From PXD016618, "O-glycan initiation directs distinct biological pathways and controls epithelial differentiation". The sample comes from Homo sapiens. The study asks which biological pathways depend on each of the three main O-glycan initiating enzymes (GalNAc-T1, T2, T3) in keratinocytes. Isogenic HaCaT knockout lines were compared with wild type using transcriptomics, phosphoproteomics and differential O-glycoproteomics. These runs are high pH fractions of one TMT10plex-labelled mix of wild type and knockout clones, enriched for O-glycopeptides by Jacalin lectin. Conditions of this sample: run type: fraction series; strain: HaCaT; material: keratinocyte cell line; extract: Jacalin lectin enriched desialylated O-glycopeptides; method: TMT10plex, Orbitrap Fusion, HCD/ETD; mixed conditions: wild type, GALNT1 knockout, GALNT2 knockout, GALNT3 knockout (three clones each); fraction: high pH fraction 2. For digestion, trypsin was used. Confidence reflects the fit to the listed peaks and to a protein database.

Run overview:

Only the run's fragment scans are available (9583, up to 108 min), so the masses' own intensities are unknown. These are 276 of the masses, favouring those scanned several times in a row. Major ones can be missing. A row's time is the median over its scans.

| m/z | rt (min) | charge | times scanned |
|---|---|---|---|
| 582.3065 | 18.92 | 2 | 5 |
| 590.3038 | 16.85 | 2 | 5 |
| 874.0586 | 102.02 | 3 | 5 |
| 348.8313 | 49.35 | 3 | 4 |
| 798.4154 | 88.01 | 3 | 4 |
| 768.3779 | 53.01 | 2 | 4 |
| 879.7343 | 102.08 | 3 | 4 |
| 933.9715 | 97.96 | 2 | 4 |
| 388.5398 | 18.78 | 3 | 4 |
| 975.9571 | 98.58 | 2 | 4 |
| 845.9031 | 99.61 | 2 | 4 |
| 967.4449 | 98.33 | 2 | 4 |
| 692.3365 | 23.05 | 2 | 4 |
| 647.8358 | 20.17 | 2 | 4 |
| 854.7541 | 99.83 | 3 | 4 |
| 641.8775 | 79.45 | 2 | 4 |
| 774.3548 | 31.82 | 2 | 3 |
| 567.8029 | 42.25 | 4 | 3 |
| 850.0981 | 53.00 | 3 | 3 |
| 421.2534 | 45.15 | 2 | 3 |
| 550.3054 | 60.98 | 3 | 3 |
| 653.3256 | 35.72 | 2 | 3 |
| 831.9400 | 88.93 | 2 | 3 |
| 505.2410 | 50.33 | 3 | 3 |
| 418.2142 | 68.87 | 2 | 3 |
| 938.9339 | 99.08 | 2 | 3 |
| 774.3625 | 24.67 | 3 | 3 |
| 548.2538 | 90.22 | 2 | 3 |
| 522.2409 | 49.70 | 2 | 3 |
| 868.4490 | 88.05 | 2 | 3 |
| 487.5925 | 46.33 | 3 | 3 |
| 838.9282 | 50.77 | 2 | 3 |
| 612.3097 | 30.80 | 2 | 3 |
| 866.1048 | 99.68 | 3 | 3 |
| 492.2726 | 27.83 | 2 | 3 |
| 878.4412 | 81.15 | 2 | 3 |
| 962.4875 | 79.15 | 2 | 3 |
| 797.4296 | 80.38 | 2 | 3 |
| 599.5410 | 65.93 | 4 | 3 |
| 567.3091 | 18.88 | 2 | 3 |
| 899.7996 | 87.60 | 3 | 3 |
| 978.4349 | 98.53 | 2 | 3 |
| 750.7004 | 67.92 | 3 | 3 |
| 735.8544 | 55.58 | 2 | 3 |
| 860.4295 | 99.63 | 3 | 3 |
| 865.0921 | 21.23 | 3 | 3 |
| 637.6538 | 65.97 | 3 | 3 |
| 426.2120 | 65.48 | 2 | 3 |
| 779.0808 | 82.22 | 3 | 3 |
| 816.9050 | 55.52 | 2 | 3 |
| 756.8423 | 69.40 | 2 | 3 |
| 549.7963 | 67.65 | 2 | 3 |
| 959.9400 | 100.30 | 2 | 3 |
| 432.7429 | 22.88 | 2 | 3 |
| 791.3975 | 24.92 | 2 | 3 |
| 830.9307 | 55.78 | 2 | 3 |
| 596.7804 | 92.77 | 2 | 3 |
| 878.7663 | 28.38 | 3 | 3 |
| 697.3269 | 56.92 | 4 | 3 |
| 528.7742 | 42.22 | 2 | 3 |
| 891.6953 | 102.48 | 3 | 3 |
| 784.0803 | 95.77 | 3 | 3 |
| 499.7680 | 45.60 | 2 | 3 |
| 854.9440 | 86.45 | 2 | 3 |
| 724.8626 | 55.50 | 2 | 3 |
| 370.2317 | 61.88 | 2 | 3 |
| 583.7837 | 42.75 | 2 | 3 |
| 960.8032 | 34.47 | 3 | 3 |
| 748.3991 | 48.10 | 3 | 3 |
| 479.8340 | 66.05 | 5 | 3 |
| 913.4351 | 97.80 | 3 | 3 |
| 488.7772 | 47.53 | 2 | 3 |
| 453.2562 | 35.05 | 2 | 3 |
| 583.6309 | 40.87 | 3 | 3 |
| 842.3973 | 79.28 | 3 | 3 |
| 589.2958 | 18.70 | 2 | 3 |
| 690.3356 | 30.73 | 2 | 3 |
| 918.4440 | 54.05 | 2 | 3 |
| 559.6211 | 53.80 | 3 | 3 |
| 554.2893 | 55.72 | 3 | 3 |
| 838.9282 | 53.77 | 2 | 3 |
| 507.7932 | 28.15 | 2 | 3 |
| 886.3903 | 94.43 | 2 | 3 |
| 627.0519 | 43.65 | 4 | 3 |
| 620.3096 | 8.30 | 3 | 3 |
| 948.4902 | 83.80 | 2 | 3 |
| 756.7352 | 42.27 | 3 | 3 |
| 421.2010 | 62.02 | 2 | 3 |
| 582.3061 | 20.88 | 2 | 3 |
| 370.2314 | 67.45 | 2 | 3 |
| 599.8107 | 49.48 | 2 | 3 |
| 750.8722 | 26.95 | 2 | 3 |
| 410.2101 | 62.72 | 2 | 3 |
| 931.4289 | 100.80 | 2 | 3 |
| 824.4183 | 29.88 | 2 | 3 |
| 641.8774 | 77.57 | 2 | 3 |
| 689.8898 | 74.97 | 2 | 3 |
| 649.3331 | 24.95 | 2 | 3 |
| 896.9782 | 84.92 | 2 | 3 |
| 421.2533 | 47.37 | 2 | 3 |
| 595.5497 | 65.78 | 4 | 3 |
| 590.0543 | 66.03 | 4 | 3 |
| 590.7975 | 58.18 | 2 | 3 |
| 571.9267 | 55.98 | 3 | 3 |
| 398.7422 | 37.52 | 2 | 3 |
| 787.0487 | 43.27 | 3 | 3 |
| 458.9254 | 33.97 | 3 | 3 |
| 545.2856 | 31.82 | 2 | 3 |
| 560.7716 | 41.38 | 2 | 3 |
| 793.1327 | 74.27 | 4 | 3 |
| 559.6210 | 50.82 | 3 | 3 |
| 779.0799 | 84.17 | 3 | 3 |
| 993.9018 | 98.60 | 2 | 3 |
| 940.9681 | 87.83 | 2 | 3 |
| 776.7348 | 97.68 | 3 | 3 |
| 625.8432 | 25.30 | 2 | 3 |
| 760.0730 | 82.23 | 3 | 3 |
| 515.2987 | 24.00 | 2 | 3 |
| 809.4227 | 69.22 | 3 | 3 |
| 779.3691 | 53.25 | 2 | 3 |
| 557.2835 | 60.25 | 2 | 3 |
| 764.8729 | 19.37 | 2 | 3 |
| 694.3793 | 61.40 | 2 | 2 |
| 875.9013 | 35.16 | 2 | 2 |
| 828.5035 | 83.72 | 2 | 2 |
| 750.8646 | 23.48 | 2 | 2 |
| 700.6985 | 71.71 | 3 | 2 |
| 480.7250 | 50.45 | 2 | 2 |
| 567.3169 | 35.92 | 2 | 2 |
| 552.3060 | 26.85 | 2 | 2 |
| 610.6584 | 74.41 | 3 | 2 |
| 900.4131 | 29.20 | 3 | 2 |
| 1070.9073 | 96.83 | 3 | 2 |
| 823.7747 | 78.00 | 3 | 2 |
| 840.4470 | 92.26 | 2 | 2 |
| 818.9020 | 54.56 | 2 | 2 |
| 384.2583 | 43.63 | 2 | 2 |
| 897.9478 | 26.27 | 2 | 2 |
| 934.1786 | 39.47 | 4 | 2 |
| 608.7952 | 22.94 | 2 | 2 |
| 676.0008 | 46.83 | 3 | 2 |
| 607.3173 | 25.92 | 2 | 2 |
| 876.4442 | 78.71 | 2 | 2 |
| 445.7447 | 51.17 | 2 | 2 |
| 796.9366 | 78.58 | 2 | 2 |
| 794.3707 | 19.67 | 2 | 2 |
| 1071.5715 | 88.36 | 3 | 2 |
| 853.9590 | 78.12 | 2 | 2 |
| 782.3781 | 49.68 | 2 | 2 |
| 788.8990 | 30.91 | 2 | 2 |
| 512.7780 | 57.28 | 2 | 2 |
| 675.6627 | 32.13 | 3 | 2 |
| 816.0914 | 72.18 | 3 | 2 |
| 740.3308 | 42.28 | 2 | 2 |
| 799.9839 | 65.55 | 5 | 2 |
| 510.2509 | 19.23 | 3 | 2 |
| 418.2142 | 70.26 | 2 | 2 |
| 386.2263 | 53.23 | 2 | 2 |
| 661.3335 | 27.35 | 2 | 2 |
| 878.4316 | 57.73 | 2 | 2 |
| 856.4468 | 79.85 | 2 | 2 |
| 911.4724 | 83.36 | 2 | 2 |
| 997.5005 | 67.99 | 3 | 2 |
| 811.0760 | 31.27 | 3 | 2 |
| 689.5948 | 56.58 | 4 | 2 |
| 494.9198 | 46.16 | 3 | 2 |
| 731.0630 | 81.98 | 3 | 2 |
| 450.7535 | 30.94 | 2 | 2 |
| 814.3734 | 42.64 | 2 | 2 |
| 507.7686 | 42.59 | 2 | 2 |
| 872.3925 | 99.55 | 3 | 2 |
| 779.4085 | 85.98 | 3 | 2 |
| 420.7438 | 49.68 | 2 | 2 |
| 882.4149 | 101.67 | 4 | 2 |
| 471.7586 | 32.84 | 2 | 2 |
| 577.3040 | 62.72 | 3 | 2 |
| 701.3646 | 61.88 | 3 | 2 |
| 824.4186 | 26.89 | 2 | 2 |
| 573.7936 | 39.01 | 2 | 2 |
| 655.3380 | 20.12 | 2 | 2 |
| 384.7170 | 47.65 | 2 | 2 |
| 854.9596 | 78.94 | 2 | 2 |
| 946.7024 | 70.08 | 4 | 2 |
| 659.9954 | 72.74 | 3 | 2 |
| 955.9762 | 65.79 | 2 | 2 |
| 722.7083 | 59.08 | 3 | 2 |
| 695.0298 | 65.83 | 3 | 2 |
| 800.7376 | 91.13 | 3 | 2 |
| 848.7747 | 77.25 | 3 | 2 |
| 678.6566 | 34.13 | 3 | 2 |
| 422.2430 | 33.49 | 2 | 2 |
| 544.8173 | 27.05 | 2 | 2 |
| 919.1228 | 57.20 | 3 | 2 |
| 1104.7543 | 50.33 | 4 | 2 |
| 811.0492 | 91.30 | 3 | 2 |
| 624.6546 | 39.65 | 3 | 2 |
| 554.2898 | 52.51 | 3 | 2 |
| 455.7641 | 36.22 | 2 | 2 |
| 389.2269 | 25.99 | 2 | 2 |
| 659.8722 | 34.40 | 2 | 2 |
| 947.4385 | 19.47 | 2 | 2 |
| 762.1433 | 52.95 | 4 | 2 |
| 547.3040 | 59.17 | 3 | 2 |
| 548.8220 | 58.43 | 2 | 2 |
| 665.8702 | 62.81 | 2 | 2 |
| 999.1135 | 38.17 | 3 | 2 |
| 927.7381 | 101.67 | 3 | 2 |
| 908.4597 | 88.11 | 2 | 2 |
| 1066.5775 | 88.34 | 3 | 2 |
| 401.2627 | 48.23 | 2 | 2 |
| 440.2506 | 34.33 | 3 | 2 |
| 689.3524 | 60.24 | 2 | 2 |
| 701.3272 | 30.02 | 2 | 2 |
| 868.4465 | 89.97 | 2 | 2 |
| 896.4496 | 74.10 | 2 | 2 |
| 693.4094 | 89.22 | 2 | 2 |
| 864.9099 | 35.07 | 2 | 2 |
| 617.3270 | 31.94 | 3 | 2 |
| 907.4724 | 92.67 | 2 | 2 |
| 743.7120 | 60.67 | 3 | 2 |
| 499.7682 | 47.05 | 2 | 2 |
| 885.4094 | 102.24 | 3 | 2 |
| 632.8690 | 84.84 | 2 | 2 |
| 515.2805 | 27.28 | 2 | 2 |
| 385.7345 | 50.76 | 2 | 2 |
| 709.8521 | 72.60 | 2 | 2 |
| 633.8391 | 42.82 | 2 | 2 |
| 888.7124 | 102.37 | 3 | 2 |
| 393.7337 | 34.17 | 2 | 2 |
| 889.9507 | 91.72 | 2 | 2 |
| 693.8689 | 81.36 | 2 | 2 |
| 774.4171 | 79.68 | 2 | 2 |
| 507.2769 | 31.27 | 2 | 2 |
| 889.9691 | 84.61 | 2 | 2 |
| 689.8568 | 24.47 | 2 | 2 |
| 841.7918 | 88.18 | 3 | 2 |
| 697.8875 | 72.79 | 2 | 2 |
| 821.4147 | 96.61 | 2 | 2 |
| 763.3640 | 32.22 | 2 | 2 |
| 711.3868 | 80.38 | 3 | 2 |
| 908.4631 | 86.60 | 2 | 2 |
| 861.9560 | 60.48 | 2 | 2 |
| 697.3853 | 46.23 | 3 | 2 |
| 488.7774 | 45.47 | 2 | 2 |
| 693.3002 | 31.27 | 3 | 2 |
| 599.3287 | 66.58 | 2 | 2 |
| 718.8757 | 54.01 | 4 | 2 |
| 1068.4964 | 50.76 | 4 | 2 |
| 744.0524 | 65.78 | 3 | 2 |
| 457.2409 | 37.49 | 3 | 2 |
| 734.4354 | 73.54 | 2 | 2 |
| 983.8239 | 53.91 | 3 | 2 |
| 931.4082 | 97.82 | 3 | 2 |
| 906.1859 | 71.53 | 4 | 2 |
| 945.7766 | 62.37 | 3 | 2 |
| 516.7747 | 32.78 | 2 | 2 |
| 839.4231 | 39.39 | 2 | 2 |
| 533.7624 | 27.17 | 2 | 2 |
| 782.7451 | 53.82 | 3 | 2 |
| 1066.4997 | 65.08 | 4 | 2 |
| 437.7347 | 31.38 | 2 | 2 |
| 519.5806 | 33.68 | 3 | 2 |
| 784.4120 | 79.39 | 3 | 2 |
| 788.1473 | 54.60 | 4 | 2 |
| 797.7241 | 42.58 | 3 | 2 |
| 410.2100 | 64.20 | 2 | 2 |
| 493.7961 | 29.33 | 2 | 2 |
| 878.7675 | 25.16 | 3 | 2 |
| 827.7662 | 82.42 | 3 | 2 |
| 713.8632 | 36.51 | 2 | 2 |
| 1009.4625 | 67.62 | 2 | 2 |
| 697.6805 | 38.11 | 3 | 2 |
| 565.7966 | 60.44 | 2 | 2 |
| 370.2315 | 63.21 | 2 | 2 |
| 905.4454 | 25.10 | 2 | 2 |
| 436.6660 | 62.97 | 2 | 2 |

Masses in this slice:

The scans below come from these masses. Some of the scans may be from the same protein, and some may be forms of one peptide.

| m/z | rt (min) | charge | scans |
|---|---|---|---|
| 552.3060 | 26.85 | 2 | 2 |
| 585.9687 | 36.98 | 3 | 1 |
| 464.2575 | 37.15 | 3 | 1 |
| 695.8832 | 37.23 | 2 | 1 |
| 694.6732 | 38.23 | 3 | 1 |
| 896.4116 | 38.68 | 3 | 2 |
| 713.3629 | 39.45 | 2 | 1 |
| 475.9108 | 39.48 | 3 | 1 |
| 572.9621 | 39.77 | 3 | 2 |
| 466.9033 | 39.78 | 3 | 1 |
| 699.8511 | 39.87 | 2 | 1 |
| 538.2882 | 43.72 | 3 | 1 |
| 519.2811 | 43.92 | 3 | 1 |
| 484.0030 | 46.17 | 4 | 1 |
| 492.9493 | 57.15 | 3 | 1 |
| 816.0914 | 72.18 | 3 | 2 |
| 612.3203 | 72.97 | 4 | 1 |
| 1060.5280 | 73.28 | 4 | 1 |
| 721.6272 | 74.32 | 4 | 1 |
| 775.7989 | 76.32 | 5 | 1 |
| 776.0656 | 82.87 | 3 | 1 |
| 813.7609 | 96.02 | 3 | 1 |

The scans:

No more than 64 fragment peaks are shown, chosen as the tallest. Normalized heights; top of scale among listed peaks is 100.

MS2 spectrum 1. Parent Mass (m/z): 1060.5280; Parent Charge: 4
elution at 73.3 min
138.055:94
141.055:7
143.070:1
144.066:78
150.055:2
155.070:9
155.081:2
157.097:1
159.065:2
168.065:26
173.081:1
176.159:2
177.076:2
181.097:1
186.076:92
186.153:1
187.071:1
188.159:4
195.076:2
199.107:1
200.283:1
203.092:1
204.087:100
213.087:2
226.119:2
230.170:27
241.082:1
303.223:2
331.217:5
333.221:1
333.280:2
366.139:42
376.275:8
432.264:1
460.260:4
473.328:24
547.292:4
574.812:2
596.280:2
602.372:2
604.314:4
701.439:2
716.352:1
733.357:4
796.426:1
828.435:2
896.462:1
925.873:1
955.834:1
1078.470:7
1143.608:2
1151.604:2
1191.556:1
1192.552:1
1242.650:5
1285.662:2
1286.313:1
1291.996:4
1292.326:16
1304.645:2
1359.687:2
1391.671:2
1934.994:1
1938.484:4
Best match: (tmt)-TESGEETDLISPPQEEVK(tmt)SSEPTEDVEPK(tmt) and O-linked sugar of composition HexNAc1Hex1 (+365.132 Da), position not fixed by the fragments, 90%
What each peak is: 138.055 is HexNAc fragment | 144.066 is HexNAc fragment | 168.065 is HexNAc-2H2O | 181.097 is int. PT-18 | 186.076 is HexNAc-H2O | 187.071 is int. GE | 199.107 is int. PT | 204.087 is HexNAc | 226.119 is int. PQ | 230.170 is tag ion | 303.223 is a(1) | 331.217 is b(1) | 366.139 is HexHexNAc | 376.275 is y(1) | 432.264 is a(2) | 460.260 is b(2) | 473.328 is y(2) | 547.292 is b(3) | 602.372 is y(3) | 604.314 is b(4) | 701.439 is y(4) | 733.357 is b(5) | 828.435 is y(18)^3 | 1078.470 is b(8) | 1143.608 is y(8) | 1191.556 is b(9) | 1192.552 is b(9)+i | 1285.662 is y(19)^2 | 1291.996 is Y0^3 | 1292.326 is Y0^3+i | 1304.645 is b(10) | 1359.687 is y(10) | 1391.671 is b(11)

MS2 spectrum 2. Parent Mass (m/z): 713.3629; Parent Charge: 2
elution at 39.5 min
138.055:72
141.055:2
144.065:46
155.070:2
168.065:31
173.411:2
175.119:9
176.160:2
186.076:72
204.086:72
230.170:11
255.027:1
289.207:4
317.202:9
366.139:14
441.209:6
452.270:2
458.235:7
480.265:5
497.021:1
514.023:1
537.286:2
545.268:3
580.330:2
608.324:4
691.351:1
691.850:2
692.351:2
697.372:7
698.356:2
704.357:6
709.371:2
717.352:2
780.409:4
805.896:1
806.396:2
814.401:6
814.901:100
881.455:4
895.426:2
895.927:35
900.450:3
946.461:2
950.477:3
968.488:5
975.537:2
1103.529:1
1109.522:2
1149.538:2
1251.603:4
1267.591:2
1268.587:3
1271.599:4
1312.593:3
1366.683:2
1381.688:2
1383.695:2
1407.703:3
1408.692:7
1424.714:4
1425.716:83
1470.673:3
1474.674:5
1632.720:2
Best match: (tmt)-SYGATATSPGER, 90%
What each peak is: 175.119 is y(1) | 230.170 is tag ion | 289.207 is a(1) | 317.202 is b(1) | 441.209 is y(4)-17 | 452.270 is a(2) | 458.235 is y(4) | 480.265 is b(2) | 537.286 is b(3) | 545.268 is y(5) | 580.330 is a(4) | 608.324 is b(4) | 704.357 is parent-18^2 | 709.371 is b(5) | 717.352 is y(7) | 780.409 is b(6) | 881.455 is b(7) | 946.461 is y(10) | 950.477 is b(8)-18 | 968.488 is b(8) | 1109.522 is y(11) | 1251.603 is b(11) | 1425.716 is parent

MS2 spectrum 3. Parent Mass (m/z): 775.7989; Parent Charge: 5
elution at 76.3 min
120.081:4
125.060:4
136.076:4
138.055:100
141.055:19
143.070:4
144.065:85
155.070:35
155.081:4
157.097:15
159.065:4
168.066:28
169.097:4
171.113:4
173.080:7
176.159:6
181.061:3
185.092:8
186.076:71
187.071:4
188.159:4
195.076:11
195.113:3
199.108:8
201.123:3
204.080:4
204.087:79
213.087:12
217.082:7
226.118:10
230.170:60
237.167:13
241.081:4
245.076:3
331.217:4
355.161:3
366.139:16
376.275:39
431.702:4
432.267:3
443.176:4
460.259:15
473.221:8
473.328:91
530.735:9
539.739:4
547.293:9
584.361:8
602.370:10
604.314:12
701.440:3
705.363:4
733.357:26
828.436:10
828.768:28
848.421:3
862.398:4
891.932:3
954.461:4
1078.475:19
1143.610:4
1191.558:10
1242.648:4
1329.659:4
Best match: (tmt)-TESGEETDLISPPQEEVK(tmt)SSEPTEDVEPK(tmt) at M+1, 98%
What each peak is: 230.170 is tag ion | 237.167 is y(2)^2 | 331.217 is b(1) | 355.161 is int. PQE | 376.275 is y(1) | 432.267 is a(2) | 443.176 is int. PTED | 460.259 is b(2) | 473.328 is y(2) | 547.293 is b(3) | 584.361 is y(3)-18 | 602.370 is y(3) | 604.314 is b(4) | 701.440 is y(4) | 705.363 is a(5) | 733.357 is b(5) | 828.436 is y(18)^3 | 828.768 is y(18)^3+i | 862.398 is b(6) | 1078.475 is b(8) | 1143.610 is y(8) | 1191.558 is b(9)

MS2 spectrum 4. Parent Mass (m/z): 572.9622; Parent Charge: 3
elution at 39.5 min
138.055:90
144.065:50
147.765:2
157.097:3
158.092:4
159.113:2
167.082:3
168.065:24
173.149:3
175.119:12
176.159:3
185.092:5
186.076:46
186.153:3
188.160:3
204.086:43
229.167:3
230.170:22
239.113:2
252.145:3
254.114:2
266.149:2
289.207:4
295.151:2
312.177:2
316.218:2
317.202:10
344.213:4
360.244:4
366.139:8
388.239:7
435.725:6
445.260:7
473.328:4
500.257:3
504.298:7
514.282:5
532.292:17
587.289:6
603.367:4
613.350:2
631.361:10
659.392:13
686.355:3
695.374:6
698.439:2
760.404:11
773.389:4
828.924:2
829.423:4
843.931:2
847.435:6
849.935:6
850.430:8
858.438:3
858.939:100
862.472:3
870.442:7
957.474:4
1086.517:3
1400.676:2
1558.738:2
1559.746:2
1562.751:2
Best match: (tmt)-SAGSVESPSVSSTHR, 99%
What each peak is: 158.092 is y(1)-17 | 175.119 is y(1) | 230.170 is tag ion | 289.207 is a(1) | 295.151 is y(2)-17 | 312.177 is y(2) | 317.202 is b(1) | 360.244 is a(2) | 388.239 is b(2) | 435.725 is y(8)^2 | 445.260 is b(3) | 500.257 is y(4) | 504.298 is a(4) | 514.282 is b(4)-18 | 532.292 is b(4) | 587.289 is y(5) | 603.367 is a(5) | 613.350 is b(5)-18 | 631.361 is b(5) | 686.355 is y(6) | 760.404 is b(6) | 773.389 is y(7) | 829.423 is b(7)-18 | 847.435 is b(7) | 858.939 is parent^2 | 870.442 is y(8) | 957.474 is y(9) | 1086.517 is y(10) | 1400.676 is y(14)

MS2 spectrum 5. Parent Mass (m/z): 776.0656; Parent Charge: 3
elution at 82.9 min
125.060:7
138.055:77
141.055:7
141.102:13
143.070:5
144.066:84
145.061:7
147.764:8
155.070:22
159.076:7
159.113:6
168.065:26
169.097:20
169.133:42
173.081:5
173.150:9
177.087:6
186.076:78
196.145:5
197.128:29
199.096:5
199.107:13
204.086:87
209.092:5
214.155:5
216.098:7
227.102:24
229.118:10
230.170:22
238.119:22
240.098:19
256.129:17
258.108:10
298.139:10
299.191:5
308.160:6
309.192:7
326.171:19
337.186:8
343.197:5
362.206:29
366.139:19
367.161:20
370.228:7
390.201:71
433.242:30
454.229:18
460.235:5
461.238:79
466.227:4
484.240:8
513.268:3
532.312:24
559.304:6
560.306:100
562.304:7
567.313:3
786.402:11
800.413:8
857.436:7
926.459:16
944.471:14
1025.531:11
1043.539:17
Best match: (tmt)-C(cam)AVPEASVPASVEPVEQLGSA, 90%
What each peak is: 159.076 is y(2)-18 | 177.087 is y(2) | 216.098 is y(3)-18 | 230.170 is tag ion | 238.119 is int. PAS-18 | 256.129 is int. PAS | 298.139 is int. PEA | 308.160 is int. VPE-18 | 326.171 is int. VPE | 362.206 is a(1) | 390.201 is b(1) | 433.242 is a(2) | 454.229 is int. PVEQ | 461.238 is b(2) | 484.240 is int. PEASV | 532.312 is a(3) | 560.306 is b(3) | 567.313 is int. PVEQL | 786.402 is b(5) | 800.413 is y(8) | 857.436 is b(6) | 926.459 is b(7)-18 | 944.471 is b(7) | 1025.531 is b(8)-18 | 1043.539 is b(8)

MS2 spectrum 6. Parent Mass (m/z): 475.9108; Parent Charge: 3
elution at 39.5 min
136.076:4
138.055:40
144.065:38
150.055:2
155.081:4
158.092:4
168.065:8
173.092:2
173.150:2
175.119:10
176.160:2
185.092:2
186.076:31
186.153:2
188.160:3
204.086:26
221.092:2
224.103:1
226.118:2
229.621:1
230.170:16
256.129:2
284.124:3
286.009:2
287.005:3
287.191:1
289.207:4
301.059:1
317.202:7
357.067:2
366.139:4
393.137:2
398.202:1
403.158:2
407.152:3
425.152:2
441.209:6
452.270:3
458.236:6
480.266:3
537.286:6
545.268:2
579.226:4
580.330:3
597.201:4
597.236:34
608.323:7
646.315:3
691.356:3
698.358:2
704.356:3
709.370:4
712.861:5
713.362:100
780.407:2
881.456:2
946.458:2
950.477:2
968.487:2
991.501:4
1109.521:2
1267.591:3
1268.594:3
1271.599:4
Same neutral mass as scan 2, at another charge and at about the same time. The peaks in common include scan 2's b(6), b(7), b(8), y(1), y(4), y(5), y(10) and y(11).
Best match: (tmt)-SYGATATSPGER, 99%
What each peak is: 136.076 is Y immonium | 158.092 is y(1)-17 | 175.119 is y(1) | 229.621 is y(4)^2 | 230.170 is tag ion | 289.207 is a(1) | 317.202 is b(1) | 441.209 is y(4)-17 | 452.270 is a(2) | 458.236 is y(4) | 480.266 is b(2) | 537.286 is b(3) | 545.268 is y(5) | 580.330 is a(4) | 608.323 is b(4) | 646.315 is y(6) | 691.356 is b(5)-18 | 709.370 is b(5) | 713.362 is parent^2 | 780.407 is b(6) | 881.456 is b(7) | 946.458 is y(10) | 950.477 is b(8)-18 | 968.487 is b(8) | 1109.521 is y(11)

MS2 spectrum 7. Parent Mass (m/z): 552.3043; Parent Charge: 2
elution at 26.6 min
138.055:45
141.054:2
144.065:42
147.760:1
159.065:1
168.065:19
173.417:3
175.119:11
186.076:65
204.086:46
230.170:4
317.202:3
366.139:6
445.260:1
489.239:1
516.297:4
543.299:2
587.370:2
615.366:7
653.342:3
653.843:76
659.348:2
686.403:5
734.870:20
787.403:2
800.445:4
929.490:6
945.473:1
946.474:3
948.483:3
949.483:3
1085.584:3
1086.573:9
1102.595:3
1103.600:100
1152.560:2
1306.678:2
Best match: (tmt)-SQAVANER, 90%
What each peak is: 175.119 is y(1) | 230.170 is tag ion | 317.202 is b(1) | 445.260 is b(2) | 489.239 is y(4) | 516.297 is b(3) | 543.299 is parent-18^2 | 587.370 is a(4) | 615.366 is b(4) | 659.348 is y(6) | 686.403 is b(5) | 787.403 is y(7) | 800.445 is b(6) | 929.490 is b(7) | 1103.600 is parent

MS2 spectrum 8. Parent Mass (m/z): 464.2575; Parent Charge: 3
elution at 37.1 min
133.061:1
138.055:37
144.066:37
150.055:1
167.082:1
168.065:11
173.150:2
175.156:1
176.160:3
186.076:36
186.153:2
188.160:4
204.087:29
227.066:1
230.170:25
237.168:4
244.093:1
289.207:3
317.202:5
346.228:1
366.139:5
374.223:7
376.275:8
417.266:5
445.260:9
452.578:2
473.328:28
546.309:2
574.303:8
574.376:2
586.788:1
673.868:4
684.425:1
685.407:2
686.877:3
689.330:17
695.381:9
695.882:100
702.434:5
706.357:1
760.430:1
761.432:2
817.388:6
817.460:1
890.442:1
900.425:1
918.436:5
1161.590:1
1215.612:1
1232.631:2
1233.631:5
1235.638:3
Best match: (tmt)-SGAEDQTPK(tmt), 99%
What each peak is: 230.170 is tag ion | 237.168 is y(2)^2 | 289.207 is a(1) | 317.202 is b(1) | 346.228 is a(2) | 374.223 is b(2) | 376.275 is y(1) | 417.266 is a(3) | 445.260 is b(3) | 473.328 is y(2) | 546.309 is a(4) | 574.303 is b(4) | 574.376 is y(3) | 684.425 is y(4)-18 | 685.407 is y(4)-17 | 689.330 is b(5) | 695.882 is parent^2 | 702.434 is y(4) | 817.388 is b(6) | 817.460 is y(5) | 890.442 is a(7) | 900.425 is b(7)-18 | 918.436 is b(7)

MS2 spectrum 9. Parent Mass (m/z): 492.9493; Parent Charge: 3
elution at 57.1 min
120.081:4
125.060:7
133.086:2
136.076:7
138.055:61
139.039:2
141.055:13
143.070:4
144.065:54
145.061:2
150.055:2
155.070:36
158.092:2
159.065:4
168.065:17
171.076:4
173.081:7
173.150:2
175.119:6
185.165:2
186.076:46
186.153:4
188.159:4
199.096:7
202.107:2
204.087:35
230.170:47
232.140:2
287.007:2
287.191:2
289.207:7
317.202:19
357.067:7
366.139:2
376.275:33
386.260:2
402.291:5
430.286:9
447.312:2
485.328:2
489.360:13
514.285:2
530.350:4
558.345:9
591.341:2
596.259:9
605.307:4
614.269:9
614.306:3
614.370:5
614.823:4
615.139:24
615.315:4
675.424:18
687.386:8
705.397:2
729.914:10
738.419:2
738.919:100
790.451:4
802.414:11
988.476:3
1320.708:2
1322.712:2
Best match: (tmt)-SIQEN(deam)GELK(tmt), 99%
What each peak is: 230.170 is tag ion | 289.207 is a(1) | 317.202 is b(1) | 376.275 is y(1) | 402.291 is a(2) | 430.286 is b(2) | 489.360 is y(2) | 530.350 is a(3) | 558.345 is b(3) | 675.424 is y(4) | 687.386 is b(4) | 738.919 is parent^2 | 790.451 is y(5) | 802.414 is b(5) | 988.476 is b(7)

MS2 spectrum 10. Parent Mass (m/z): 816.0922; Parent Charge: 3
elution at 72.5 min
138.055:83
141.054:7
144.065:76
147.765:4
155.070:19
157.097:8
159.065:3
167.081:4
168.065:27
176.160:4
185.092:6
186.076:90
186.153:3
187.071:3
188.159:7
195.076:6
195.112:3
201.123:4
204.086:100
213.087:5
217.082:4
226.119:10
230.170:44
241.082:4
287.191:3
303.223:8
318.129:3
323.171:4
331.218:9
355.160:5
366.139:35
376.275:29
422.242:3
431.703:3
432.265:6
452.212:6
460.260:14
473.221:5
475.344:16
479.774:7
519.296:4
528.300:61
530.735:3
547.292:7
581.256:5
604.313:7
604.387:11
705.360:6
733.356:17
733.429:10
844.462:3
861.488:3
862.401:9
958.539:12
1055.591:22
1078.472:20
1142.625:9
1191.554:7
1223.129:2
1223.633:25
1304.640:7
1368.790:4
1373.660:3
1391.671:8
Best match: (tmt)-TESGEETDLISPPQEEVK(tmt), 99%
What each peak is: 230.170 is tag ion | 303.223 is a(1) | 323.171 is int. PPQ | 331.218 is b(1) | 355.160 is int. PQE | 376.275 is y(1) | 422.242 is y(5)-18^2 | 432.265 is a(2) | 452.212 is int. PPQE | 460.260 is b(2) | 475.344 is y(2) | 479.774 is y(6)^2 | 519.296 is a(3) | 528.300 is y(7)^2 | 547.292 is b(3) | 581.256 is int. PPQEE | 604.313 is b(4) | 604.387 is y(3) | 705.360 is a(5) | 733.356 is b(5) | 733.429 is y(4) | 844.462 is y(5)-17 | 861.488 is y(5) | 862.401 is b(6) | 958.539 is y(6) | 1055.591 is y(7) | 1078.472 is b(8) | 1142.625 is y(8) | 1191.554 is b(9) | 1223.633 is parent^2 | 1304.640 is b(10) | 1368.790 is y(10) | 1373.660 is b(11)-18 | 1391.671 is b(11)

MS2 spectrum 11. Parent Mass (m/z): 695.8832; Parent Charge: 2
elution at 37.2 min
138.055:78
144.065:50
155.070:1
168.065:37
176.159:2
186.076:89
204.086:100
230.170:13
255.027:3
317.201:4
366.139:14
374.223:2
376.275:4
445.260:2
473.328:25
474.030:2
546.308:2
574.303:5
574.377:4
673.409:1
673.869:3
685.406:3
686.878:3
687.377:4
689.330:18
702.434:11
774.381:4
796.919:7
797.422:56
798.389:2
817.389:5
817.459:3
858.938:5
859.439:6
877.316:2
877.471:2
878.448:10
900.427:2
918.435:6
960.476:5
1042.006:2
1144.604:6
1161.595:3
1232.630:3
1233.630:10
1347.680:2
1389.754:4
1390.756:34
Same neutral mass as scan 8, in a different charge state and at about the same time. Shared peaks include that scan's b(5), b(6), b(7), y(1), y(2), y(3), y(4) and y(5).
Best match: (tmt)-SGAEDQTPK(tmt), 99%
What each peak is: 230.170 is tag ion | 317.201 is b(1) | 374.223 is b(2) | 376.275 is y(1) | 445.260 is b(3) | 473.328 is y(2) | 546.308 is a(4) | 574.303 is b(4) | 574.377 is y(3) | 685.406 is y(4)-17 | 686.878 is parent-18^2 | 687.377 is parent-18^2+i | 689.330 is b(5) | 702.434 is y(4) | 817.389 is b(6) | 817.459 is y(5) | 900.427 is b(7)-18 | 918.435 is b(7) | 1390.756 is parent

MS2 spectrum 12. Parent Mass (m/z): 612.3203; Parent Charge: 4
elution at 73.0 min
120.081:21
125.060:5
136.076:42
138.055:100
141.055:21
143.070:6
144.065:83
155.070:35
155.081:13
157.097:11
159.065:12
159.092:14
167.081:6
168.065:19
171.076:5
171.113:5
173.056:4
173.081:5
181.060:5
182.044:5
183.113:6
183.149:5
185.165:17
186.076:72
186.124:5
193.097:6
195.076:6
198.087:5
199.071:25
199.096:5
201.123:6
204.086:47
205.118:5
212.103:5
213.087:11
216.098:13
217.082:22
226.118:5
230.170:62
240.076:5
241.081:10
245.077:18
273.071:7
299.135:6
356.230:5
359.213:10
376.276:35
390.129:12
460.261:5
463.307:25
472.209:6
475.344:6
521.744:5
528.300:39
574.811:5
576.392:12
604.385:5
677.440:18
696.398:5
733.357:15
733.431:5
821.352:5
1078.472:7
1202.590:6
The same neutral mass as scan 10, at another charge. The peaks in common include that scan's b(2), b(5), b(8), y(1), y(2), y(3), y(4) and y(7)^2.
Best match: (tmt)-TESGEETDLISPPQEEVK(tmt), 90%
What each peak is: 230.170 is tag ion | 376.276 is y(1) | 460.261 is b(2) | 475.344 is y(2) | 528.300 is y(7)^2 | 604.385 is y(3) | 733.357 is b(5) | 733.431 is y(4) | 1078.472 is b(8)

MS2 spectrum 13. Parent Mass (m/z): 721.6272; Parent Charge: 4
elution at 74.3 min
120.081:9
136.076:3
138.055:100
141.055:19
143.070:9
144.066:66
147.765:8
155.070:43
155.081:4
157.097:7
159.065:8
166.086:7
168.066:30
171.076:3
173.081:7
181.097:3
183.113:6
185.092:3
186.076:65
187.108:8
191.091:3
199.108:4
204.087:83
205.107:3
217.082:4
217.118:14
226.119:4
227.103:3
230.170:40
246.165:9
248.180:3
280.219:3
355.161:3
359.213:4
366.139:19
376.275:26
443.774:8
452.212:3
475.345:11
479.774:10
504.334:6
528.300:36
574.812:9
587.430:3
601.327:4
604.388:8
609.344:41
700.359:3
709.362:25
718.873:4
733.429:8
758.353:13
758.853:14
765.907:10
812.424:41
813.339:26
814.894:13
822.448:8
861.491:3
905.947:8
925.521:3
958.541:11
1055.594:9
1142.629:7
Compared with scan 10, the neutral mass is about 437.22 Da heavier. The peaks in common include that scan's y(3), y(4), y(5), y(6), y(6)^2, y(7), y(7)^2 and y(8).
Best match: (tmt)-K(tmt)TES(ph)GEETDLISPPQEEVK(tmt), 50% or (tmt)-K(tmt)T(ph)ESGEETDLISPPQEEVK(tmt), 45%
What each peak is (top candidate): 230.170 is tag ion | 355.161 is int. PQE | 376.275 is y(1) | 443.774 is b(4)-98^2 | 452.212 is int. PPQE | 475.345 is y(2) | 479.774 is y(6)^2 | 528.300 is y(7)^2 | 587.430 is b(1) | 601.327 is b(7)-98^2 | 604.388 is y(3) | 709.362 is b(9)-98^2 | 733.429 is y(4) | 758.353 is b(9)^2 | 758.853 is b(9)^2+i | 765.907 is b(10)-98^2 | 814.894 is b(10)^2 | 822.448 is b(11)-98^2 | 861.491 is y(5) | 905.947 is b(12)-18^2 | 958.541 is y(6) | 1055.594 is y(7) | 1142.629 is y(8)

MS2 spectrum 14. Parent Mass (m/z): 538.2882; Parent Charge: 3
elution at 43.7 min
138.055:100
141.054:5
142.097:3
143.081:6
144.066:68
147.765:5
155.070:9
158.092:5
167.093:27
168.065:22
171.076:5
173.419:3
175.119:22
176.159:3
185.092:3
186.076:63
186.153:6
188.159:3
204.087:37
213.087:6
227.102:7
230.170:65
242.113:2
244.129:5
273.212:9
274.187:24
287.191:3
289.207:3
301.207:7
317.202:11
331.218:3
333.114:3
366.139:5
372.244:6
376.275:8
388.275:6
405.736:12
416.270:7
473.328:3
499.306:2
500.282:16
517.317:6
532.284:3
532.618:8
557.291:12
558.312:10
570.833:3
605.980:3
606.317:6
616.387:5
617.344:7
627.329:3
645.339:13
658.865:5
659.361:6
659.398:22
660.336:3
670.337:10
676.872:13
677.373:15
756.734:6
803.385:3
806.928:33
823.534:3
Best match: not identified

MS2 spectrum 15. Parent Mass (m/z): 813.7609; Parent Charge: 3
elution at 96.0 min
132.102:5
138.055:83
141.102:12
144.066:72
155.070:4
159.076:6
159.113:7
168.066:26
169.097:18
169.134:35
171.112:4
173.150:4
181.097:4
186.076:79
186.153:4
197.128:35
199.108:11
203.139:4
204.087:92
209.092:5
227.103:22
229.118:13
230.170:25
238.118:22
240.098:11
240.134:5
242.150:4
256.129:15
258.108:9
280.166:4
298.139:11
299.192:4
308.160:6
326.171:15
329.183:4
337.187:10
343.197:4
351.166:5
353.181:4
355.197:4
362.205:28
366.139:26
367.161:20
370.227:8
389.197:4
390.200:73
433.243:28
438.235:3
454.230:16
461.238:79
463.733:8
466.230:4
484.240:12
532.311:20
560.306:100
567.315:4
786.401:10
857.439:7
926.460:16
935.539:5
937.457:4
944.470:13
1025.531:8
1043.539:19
Against scan 5, the neutral mass is about 113.09 Da heavier. Recurring here: scan 5's b(1), b(2), b(3), b(5), b(6), b(7) and b(8).
Best match: (tmt)-C(cam)AVPEASVPASVEPVEQLGSAL, 90%
What each peak is: 132.102 is y(1) | 203.139 is y(2) | 230.170 is tag ion | 238.118 is int. PAS-18 | 256.129 is int. PAS | 298.139 is int. PEA | 308.160 is int. VPE-18 | 326.171 is int. VPE | 329.183 is y(4)-18 | 355.197 is int. ASVP | 362.205 is a(1) | 390.200 is b(1) | 433.243 is a(2) | 454.230 is int. PVEQ | 461.238 is b(2) | 484.240 is int. PEASV | 532.311 is a(3) | 560.306 is b(3) | 567.315 is int. PVEQL | 786.401 is b(5) | 857.439 is b(6) | 926.460 is b(7)-18 | 944.470 is b(7) | 1025.531 is b(8)-18 | 1043.539 is b(8)

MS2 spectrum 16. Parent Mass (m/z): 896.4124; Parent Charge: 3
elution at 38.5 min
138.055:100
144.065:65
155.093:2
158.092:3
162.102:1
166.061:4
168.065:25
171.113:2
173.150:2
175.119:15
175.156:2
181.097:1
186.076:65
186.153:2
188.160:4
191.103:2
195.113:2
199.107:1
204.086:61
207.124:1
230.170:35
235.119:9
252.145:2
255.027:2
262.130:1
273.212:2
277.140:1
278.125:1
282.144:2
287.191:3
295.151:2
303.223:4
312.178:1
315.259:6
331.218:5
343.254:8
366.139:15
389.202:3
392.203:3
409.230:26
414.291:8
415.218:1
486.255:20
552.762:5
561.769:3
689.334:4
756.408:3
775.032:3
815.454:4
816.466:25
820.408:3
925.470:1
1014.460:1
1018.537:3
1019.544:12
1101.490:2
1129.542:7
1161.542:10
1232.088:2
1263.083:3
Best match: (tmt)-LAM(ox)GSDSQSVSSSSTQDPHR with O-linked sugar of composition HexNAc1Hex1 (+365.132 Da); the site is not settled, 90%
What each peak is: 138.055 is HexNAc fragment | 144.065 is HexNAc fragment | 158.092 is y(1)-17 | 168.065 is HexNAc-2H2O | 175.119 is y(1) | 186.076 is HexNAc-H2O | 204.086 is HexNAc | 207.124 is int. PH-28 | 230.170 is tag ion | 235.119 is int. PH | 295.151 is y(2)-17 | 312.178 is y(2) | 315.259 is a(1) | 343.254 is b(1) | 366.139 is HexHexNAc | 392.203 is y(3)-17 | 409.230 is y(3) | 414.291 is b(2) | 756.408 is b(6)-64 | 820.408 is b(6) | 1014.460 is y(9) | 1101.490 is y(10) | 1161.542 is Y0^2 | 1263.083 is Y1^2

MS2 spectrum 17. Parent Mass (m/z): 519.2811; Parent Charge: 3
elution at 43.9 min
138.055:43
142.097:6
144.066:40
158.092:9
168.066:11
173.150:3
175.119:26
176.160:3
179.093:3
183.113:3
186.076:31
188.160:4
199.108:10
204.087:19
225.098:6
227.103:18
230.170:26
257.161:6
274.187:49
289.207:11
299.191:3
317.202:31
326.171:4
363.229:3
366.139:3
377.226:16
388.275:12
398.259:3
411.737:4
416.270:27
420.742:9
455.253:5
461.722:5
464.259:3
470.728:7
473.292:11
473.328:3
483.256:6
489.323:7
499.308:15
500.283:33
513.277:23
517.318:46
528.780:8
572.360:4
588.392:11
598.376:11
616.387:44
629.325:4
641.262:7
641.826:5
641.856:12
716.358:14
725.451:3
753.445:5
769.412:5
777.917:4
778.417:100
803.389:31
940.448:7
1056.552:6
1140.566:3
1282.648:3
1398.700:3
Best match: (tmt)-SVTVHSSEPEVR, 99%
What each peak is: 158.092 is y(1)-17 | 175.119 is y(1) | 199.108 is int. EP-28 | 225.098 is int. HS | 227.103 is int. EP | 230.170 is tag ion | 257.161 is y(2)-17 | 274.187 is y(2) | 289.207 is a(1) | 317.202 is b(1) | 326.171 is int. PEV | 377.226 is b(5)^2 | 388.275 is a(2) | 398.259 is b(2)-18 | 411.737 is b(6)-18^2 | 416.270 is b(2) | 420.742 is b(6)^2 | 455.253 is b(7)-18^2 | 461.722 is y(8)-18^2 | 464.259 is b(7)^2 | 470.728 is y(8)^2 | 483.256 is y(4)-17 | 489.323 is a(3) | 499.308 is b(3)-18 | 500.283 is y(4) | 513.277 is parent-18^3 | 517.318 is b(3) | 528.780 is b(8)^2 | 588.392 is a(4) | 598.376 is b(4)-18 | 616.387 is b(4) | 629.325 is y(5) | 641.826 is b(10)^2 | 716.358 is y(6) | 725.451 is a(5) | 753.445 is b(5) | 778.417 is parent^2 | 803.389 is y(7) | 940.448 is y(8) | 1056.552 is b(8) | 1140.566 is y(10) | 1282.648 is b(10)

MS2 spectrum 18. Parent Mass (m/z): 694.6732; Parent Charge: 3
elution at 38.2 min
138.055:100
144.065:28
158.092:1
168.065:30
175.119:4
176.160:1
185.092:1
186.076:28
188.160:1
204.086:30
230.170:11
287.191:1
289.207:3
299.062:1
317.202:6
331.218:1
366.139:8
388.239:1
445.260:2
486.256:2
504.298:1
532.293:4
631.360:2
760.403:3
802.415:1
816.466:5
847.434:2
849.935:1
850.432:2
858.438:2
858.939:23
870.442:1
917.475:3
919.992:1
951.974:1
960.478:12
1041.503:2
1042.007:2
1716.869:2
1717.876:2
Best match: (tmt)-SAGSVESPSVSSTHR, carrying O-linked sugar of composition HexNAc1Hex1 (+365.132 Da) at an undetermined site, 90%
What each peak is: 138.055 is HexNAc fragment | 144.065 is HexNAc fragment | 158.092 is y(1)-17 | 168.065 is HexNAc-2H2O | 175.119 is y(1) | 185.092 is int. SP | 186.076 is HexNAc-H2O | 204.086 is HexNAc | 230.170 is tag ion | 289.207 is a(1) | 317.202 is b(1) | 366.139 is HexHexNAc | 388.239 is b(2) | 445.260 is b(3) | 504.298 is a(4) | 532.293 is b(4) | 631.360 is b(5) | 760.403 is b(6) | 847.434 is b(7) | 858.939 is Y0^2 | 870.442 is y(8) | 960.478 is Y1^2 | 1041.503 is parent^2 | 1042.007 is parent^2+i | 1716.869 is Y0 | 1717.876 is Y0+i

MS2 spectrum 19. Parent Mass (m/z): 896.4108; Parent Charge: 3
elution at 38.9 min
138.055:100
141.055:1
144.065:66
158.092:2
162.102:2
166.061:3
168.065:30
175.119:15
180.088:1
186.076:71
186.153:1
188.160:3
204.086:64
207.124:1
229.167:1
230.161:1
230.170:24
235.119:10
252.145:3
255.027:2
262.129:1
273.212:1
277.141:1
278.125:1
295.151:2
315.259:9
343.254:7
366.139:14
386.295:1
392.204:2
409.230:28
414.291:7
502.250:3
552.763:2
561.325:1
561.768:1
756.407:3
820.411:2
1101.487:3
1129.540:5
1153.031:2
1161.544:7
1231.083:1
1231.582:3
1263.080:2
Best match: unidentified

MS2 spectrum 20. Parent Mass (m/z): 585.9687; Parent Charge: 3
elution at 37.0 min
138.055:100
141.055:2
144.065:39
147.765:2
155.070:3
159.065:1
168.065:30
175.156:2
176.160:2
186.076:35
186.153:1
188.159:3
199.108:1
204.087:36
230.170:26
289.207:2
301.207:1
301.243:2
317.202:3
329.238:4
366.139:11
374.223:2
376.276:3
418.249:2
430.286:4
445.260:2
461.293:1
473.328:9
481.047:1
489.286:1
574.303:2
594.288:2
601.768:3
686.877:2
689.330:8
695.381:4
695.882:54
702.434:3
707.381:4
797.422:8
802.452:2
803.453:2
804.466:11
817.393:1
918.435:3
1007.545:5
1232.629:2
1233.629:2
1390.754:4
Best match: (tmt)-SGAEDQTPK(tmt) + O-linked sugar of composition HexNAc1Hex1 (+365.132 Da) (site open), 90%
What each peak is: 138.055 is HexNAc fragment | 144.065 is HexNAc fragment | 168.065 is HexNAc-2H2O | 186.076 is HexNAc-H2O | 199.108 is int. TP | 204.087 is HexNAc | 230.170 is tag ion | 289.207 is a(1) | 317.202 is b(1) | 366.139 is HexHexNAc | 374.223 is b(2) | 376.276 is y(1) | 445.260 is b(3) | 473.328 is y(2) | 574.303 is b(4) | 689.330 is b(5) | 695.882 is Y0^2 | 702.434 is y(4) | 797.422 is Y1^2 | 817.393 is b(6) | 918.435 is b(7) | 1390.754 is Y0

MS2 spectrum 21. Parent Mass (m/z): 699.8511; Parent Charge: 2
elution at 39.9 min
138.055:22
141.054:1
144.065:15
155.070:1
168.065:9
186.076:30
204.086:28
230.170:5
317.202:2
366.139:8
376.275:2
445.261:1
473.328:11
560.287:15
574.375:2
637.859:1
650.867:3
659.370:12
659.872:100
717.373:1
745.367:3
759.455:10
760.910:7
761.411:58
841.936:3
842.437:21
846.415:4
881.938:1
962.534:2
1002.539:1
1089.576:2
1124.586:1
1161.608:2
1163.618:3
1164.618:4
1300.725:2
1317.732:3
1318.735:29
Best match: (tmt)-SGADGQT(ph)PK(tmt), 75%
What each peak is: 230.170 is tag ion | 317.202 is b(1) | 376.275 is y(1) | 445.261 is b(3) | 473.328 is y(2) | 560.287 is b(4) | 650.867 is parent-98^2 | 717.373 is a(6) | 745.367 is b(6)

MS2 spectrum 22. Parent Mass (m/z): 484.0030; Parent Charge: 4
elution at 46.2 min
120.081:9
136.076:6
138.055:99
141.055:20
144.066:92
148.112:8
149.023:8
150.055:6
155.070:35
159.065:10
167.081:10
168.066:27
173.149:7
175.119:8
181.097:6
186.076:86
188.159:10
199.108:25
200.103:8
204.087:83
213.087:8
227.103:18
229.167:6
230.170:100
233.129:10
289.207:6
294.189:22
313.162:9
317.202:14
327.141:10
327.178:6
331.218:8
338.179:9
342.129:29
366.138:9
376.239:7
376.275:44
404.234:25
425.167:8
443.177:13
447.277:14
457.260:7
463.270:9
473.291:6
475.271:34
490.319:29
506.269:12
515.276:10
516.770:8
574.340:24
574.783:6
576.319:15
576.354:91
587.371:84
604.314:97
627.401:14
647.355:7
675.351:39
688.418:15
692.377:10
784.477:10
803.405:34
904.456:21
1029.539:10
Best match: (tmt)-SSAEAQTPEDTPNK(tmt), 99%
What each peak is: 230.170 is tag ion | 289.207 is a(1) | 294.189 is y(3)^2 | 317.202 is b(1) | 342.129 is int. PED | 376.239 is a(2) | 376.275 is y(1) | 404.234 is b(2) | 443.177 is int. TPED | 447.277 is a(3) | 457.260 is b(3)-18 | 473.291 is y(2)-17 | 475.271 is b(3) | 490.319 is y(2) | 506.269 is y(7)-18^2 | 515.276 is y(7)^2 | 576.319 is a(4) | 587.371 is y(3) | 604.314 is b(4) | 647.355 is a(5) | 675.351 is b(5) | 688.418 is y(4) | 803.405 is b(6) | 904.456 is b(7) | 1029.539 is y(7)

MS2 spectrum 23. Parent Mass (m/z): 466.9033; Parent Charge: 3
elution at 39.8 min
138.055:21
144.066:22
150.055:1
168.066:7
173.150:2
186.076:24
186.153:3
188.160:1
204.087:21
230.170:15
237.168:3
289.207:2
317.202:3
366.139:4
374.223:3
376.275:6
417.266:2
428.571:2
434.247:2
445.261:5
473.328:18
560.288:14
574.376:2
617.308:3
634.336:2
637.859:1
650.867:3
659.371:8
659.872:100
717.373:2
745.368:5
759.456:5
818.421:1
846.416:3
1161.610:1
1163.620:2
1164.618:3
Best match: (tmt)-SGADGQT(ph)PK(tmt), 90%
What each peak is: 230.170 is tag ion | 237.168 is y(2)^2 | 289.207 is a(1) | 317.202 is b(1) | 374.223 is b(2) | 376.275 is y(1) | 417.266 is a(3) | 434.247 is parent-98^3 | 445.261 is b(3) | 473.328 is y(2) | 560.288 is b(4) | 617.308 is b(5) | 717.373 is a(6) | 745.368 is b(6)

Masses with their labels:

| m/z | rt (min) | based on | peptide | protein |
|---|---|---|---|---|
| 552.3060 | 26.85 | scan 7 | (tmt)-SQAVANER | GALNT5 |
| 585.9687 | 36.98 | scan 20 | (tmt)-SGAEDQTPK(tmt) plus O-linked sugar of composition HexNAc1Hex1 (+365.132 Da), site not determined | TGOLN2 |
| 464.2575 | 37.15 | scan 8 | (tmt)-SGAEDQTPK(tmt) | TGOLN2 |
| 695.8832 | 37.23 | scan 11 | (tmt)-SGAEDQTPK(tmt) | TGOLN2 |
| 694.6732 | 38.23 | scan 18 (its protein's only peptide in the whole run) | (tmt)-SAGSVESPSVSSTHR, carrying O-linked sugar of composition HexNAc1Hex1 (+365.132 Da) at an undetermined site | IGFBP3 (rests on one peptide) |
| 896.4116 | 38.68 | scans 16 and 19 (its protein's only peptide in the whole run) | (tmt)-LAM(ox)GSDSQSVSSSSTQDPHR plus O-linked sugar of composition HexNAc1Hex1 (+365.132 Da), site not determined | ST6GAL1 (rests on one peptide) |
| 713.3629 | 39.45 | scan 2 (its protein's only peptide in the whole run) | (tmt)-SYGATATSPGER | SLC35B2 (rests on one peptide) |
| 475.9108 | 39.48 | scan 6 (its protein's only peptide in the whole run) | (tmt)-SYGATATSPGER | SLC35B2 (rests on one peptide) |
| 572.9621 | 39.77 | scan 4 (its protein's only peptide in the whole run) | (tmt)-SAGSVESPSVSSTHR | IGFBP3 (rests on one peptide) |
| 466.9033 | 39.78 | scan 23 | (tmt)-SGADGQT(ph)PK(tmt) | TGOLN2 |
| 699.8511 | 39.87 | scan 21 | (tmt)-SGADGQT(ph)PK(tmt) (uncertain) | TGOLN2, if the peptide is right |
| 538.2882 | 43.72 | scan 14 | no label | - |
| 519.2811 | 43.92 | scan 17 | (tmt)-SVTVHSSEPEVR | F11R |
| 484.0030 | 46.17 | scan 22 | (tmt)-SSAEAQTPEDTPNK(tmt) | TGOLN2 |
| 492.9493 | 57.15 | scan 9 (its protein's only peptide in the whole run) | (tmt)-SIQEN(deam)GELK(tmt) | UXS1 (rests on one peptide) |
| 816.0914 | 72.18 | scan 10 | (tmt)-TESGEETDLISPPQEEVK(tmt) | TGOLN2 |
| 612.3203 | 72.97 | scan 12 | (tmt)-TESGEETDLISPPQEEVK(tmt) | TGOLN2 |
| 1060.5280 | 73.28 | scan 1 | (tmt)-TESGEETDLISPPQEEVK(tmt)SSEPTEDVEPK(tmt) and O-linked sugar of composition HexNAc1Hex1 (+365.132 Da), position not fixed by the fragments | TGOLN2 |
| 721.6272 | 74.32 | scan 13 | (tmt)-K(tmt)TES(ph)GEETDLISPPQEEVK(tmt) (site uncertain) | TGOLN2 |
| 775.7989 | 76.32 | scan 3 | (tmt)-TESGEETDLISPPQEEVK(tmt)SSEPTEDVEPK(tmt) at M+1 | TGOLN2 |
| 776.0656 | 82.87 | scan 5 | (tmt)-C(cam)AVPEASVPASVEPVEQLGSA | SHISA5 |
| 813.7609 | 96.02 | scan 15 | (tmt)-C(cam)AVPEASVPASVEPVEQLGSAL | SHISA5 |

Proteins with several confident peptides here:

- Scans 1, 3, 8, 10, 11, 12, 13, 20, 22 and 23: 6 peptides of Trans-Golgi network integral membrane protein 2 (TGOLN2, O43493). These scans cover residues 70-83, 182-190, 196-204 and 295-324 of its 437 residues. Scan 21 may belong here too.
- Scans 5 and 15: 2 peptides of Protein shisa-5 (SHISA5, Q8N114). These scans cover residues 72-93 of its 240 residues.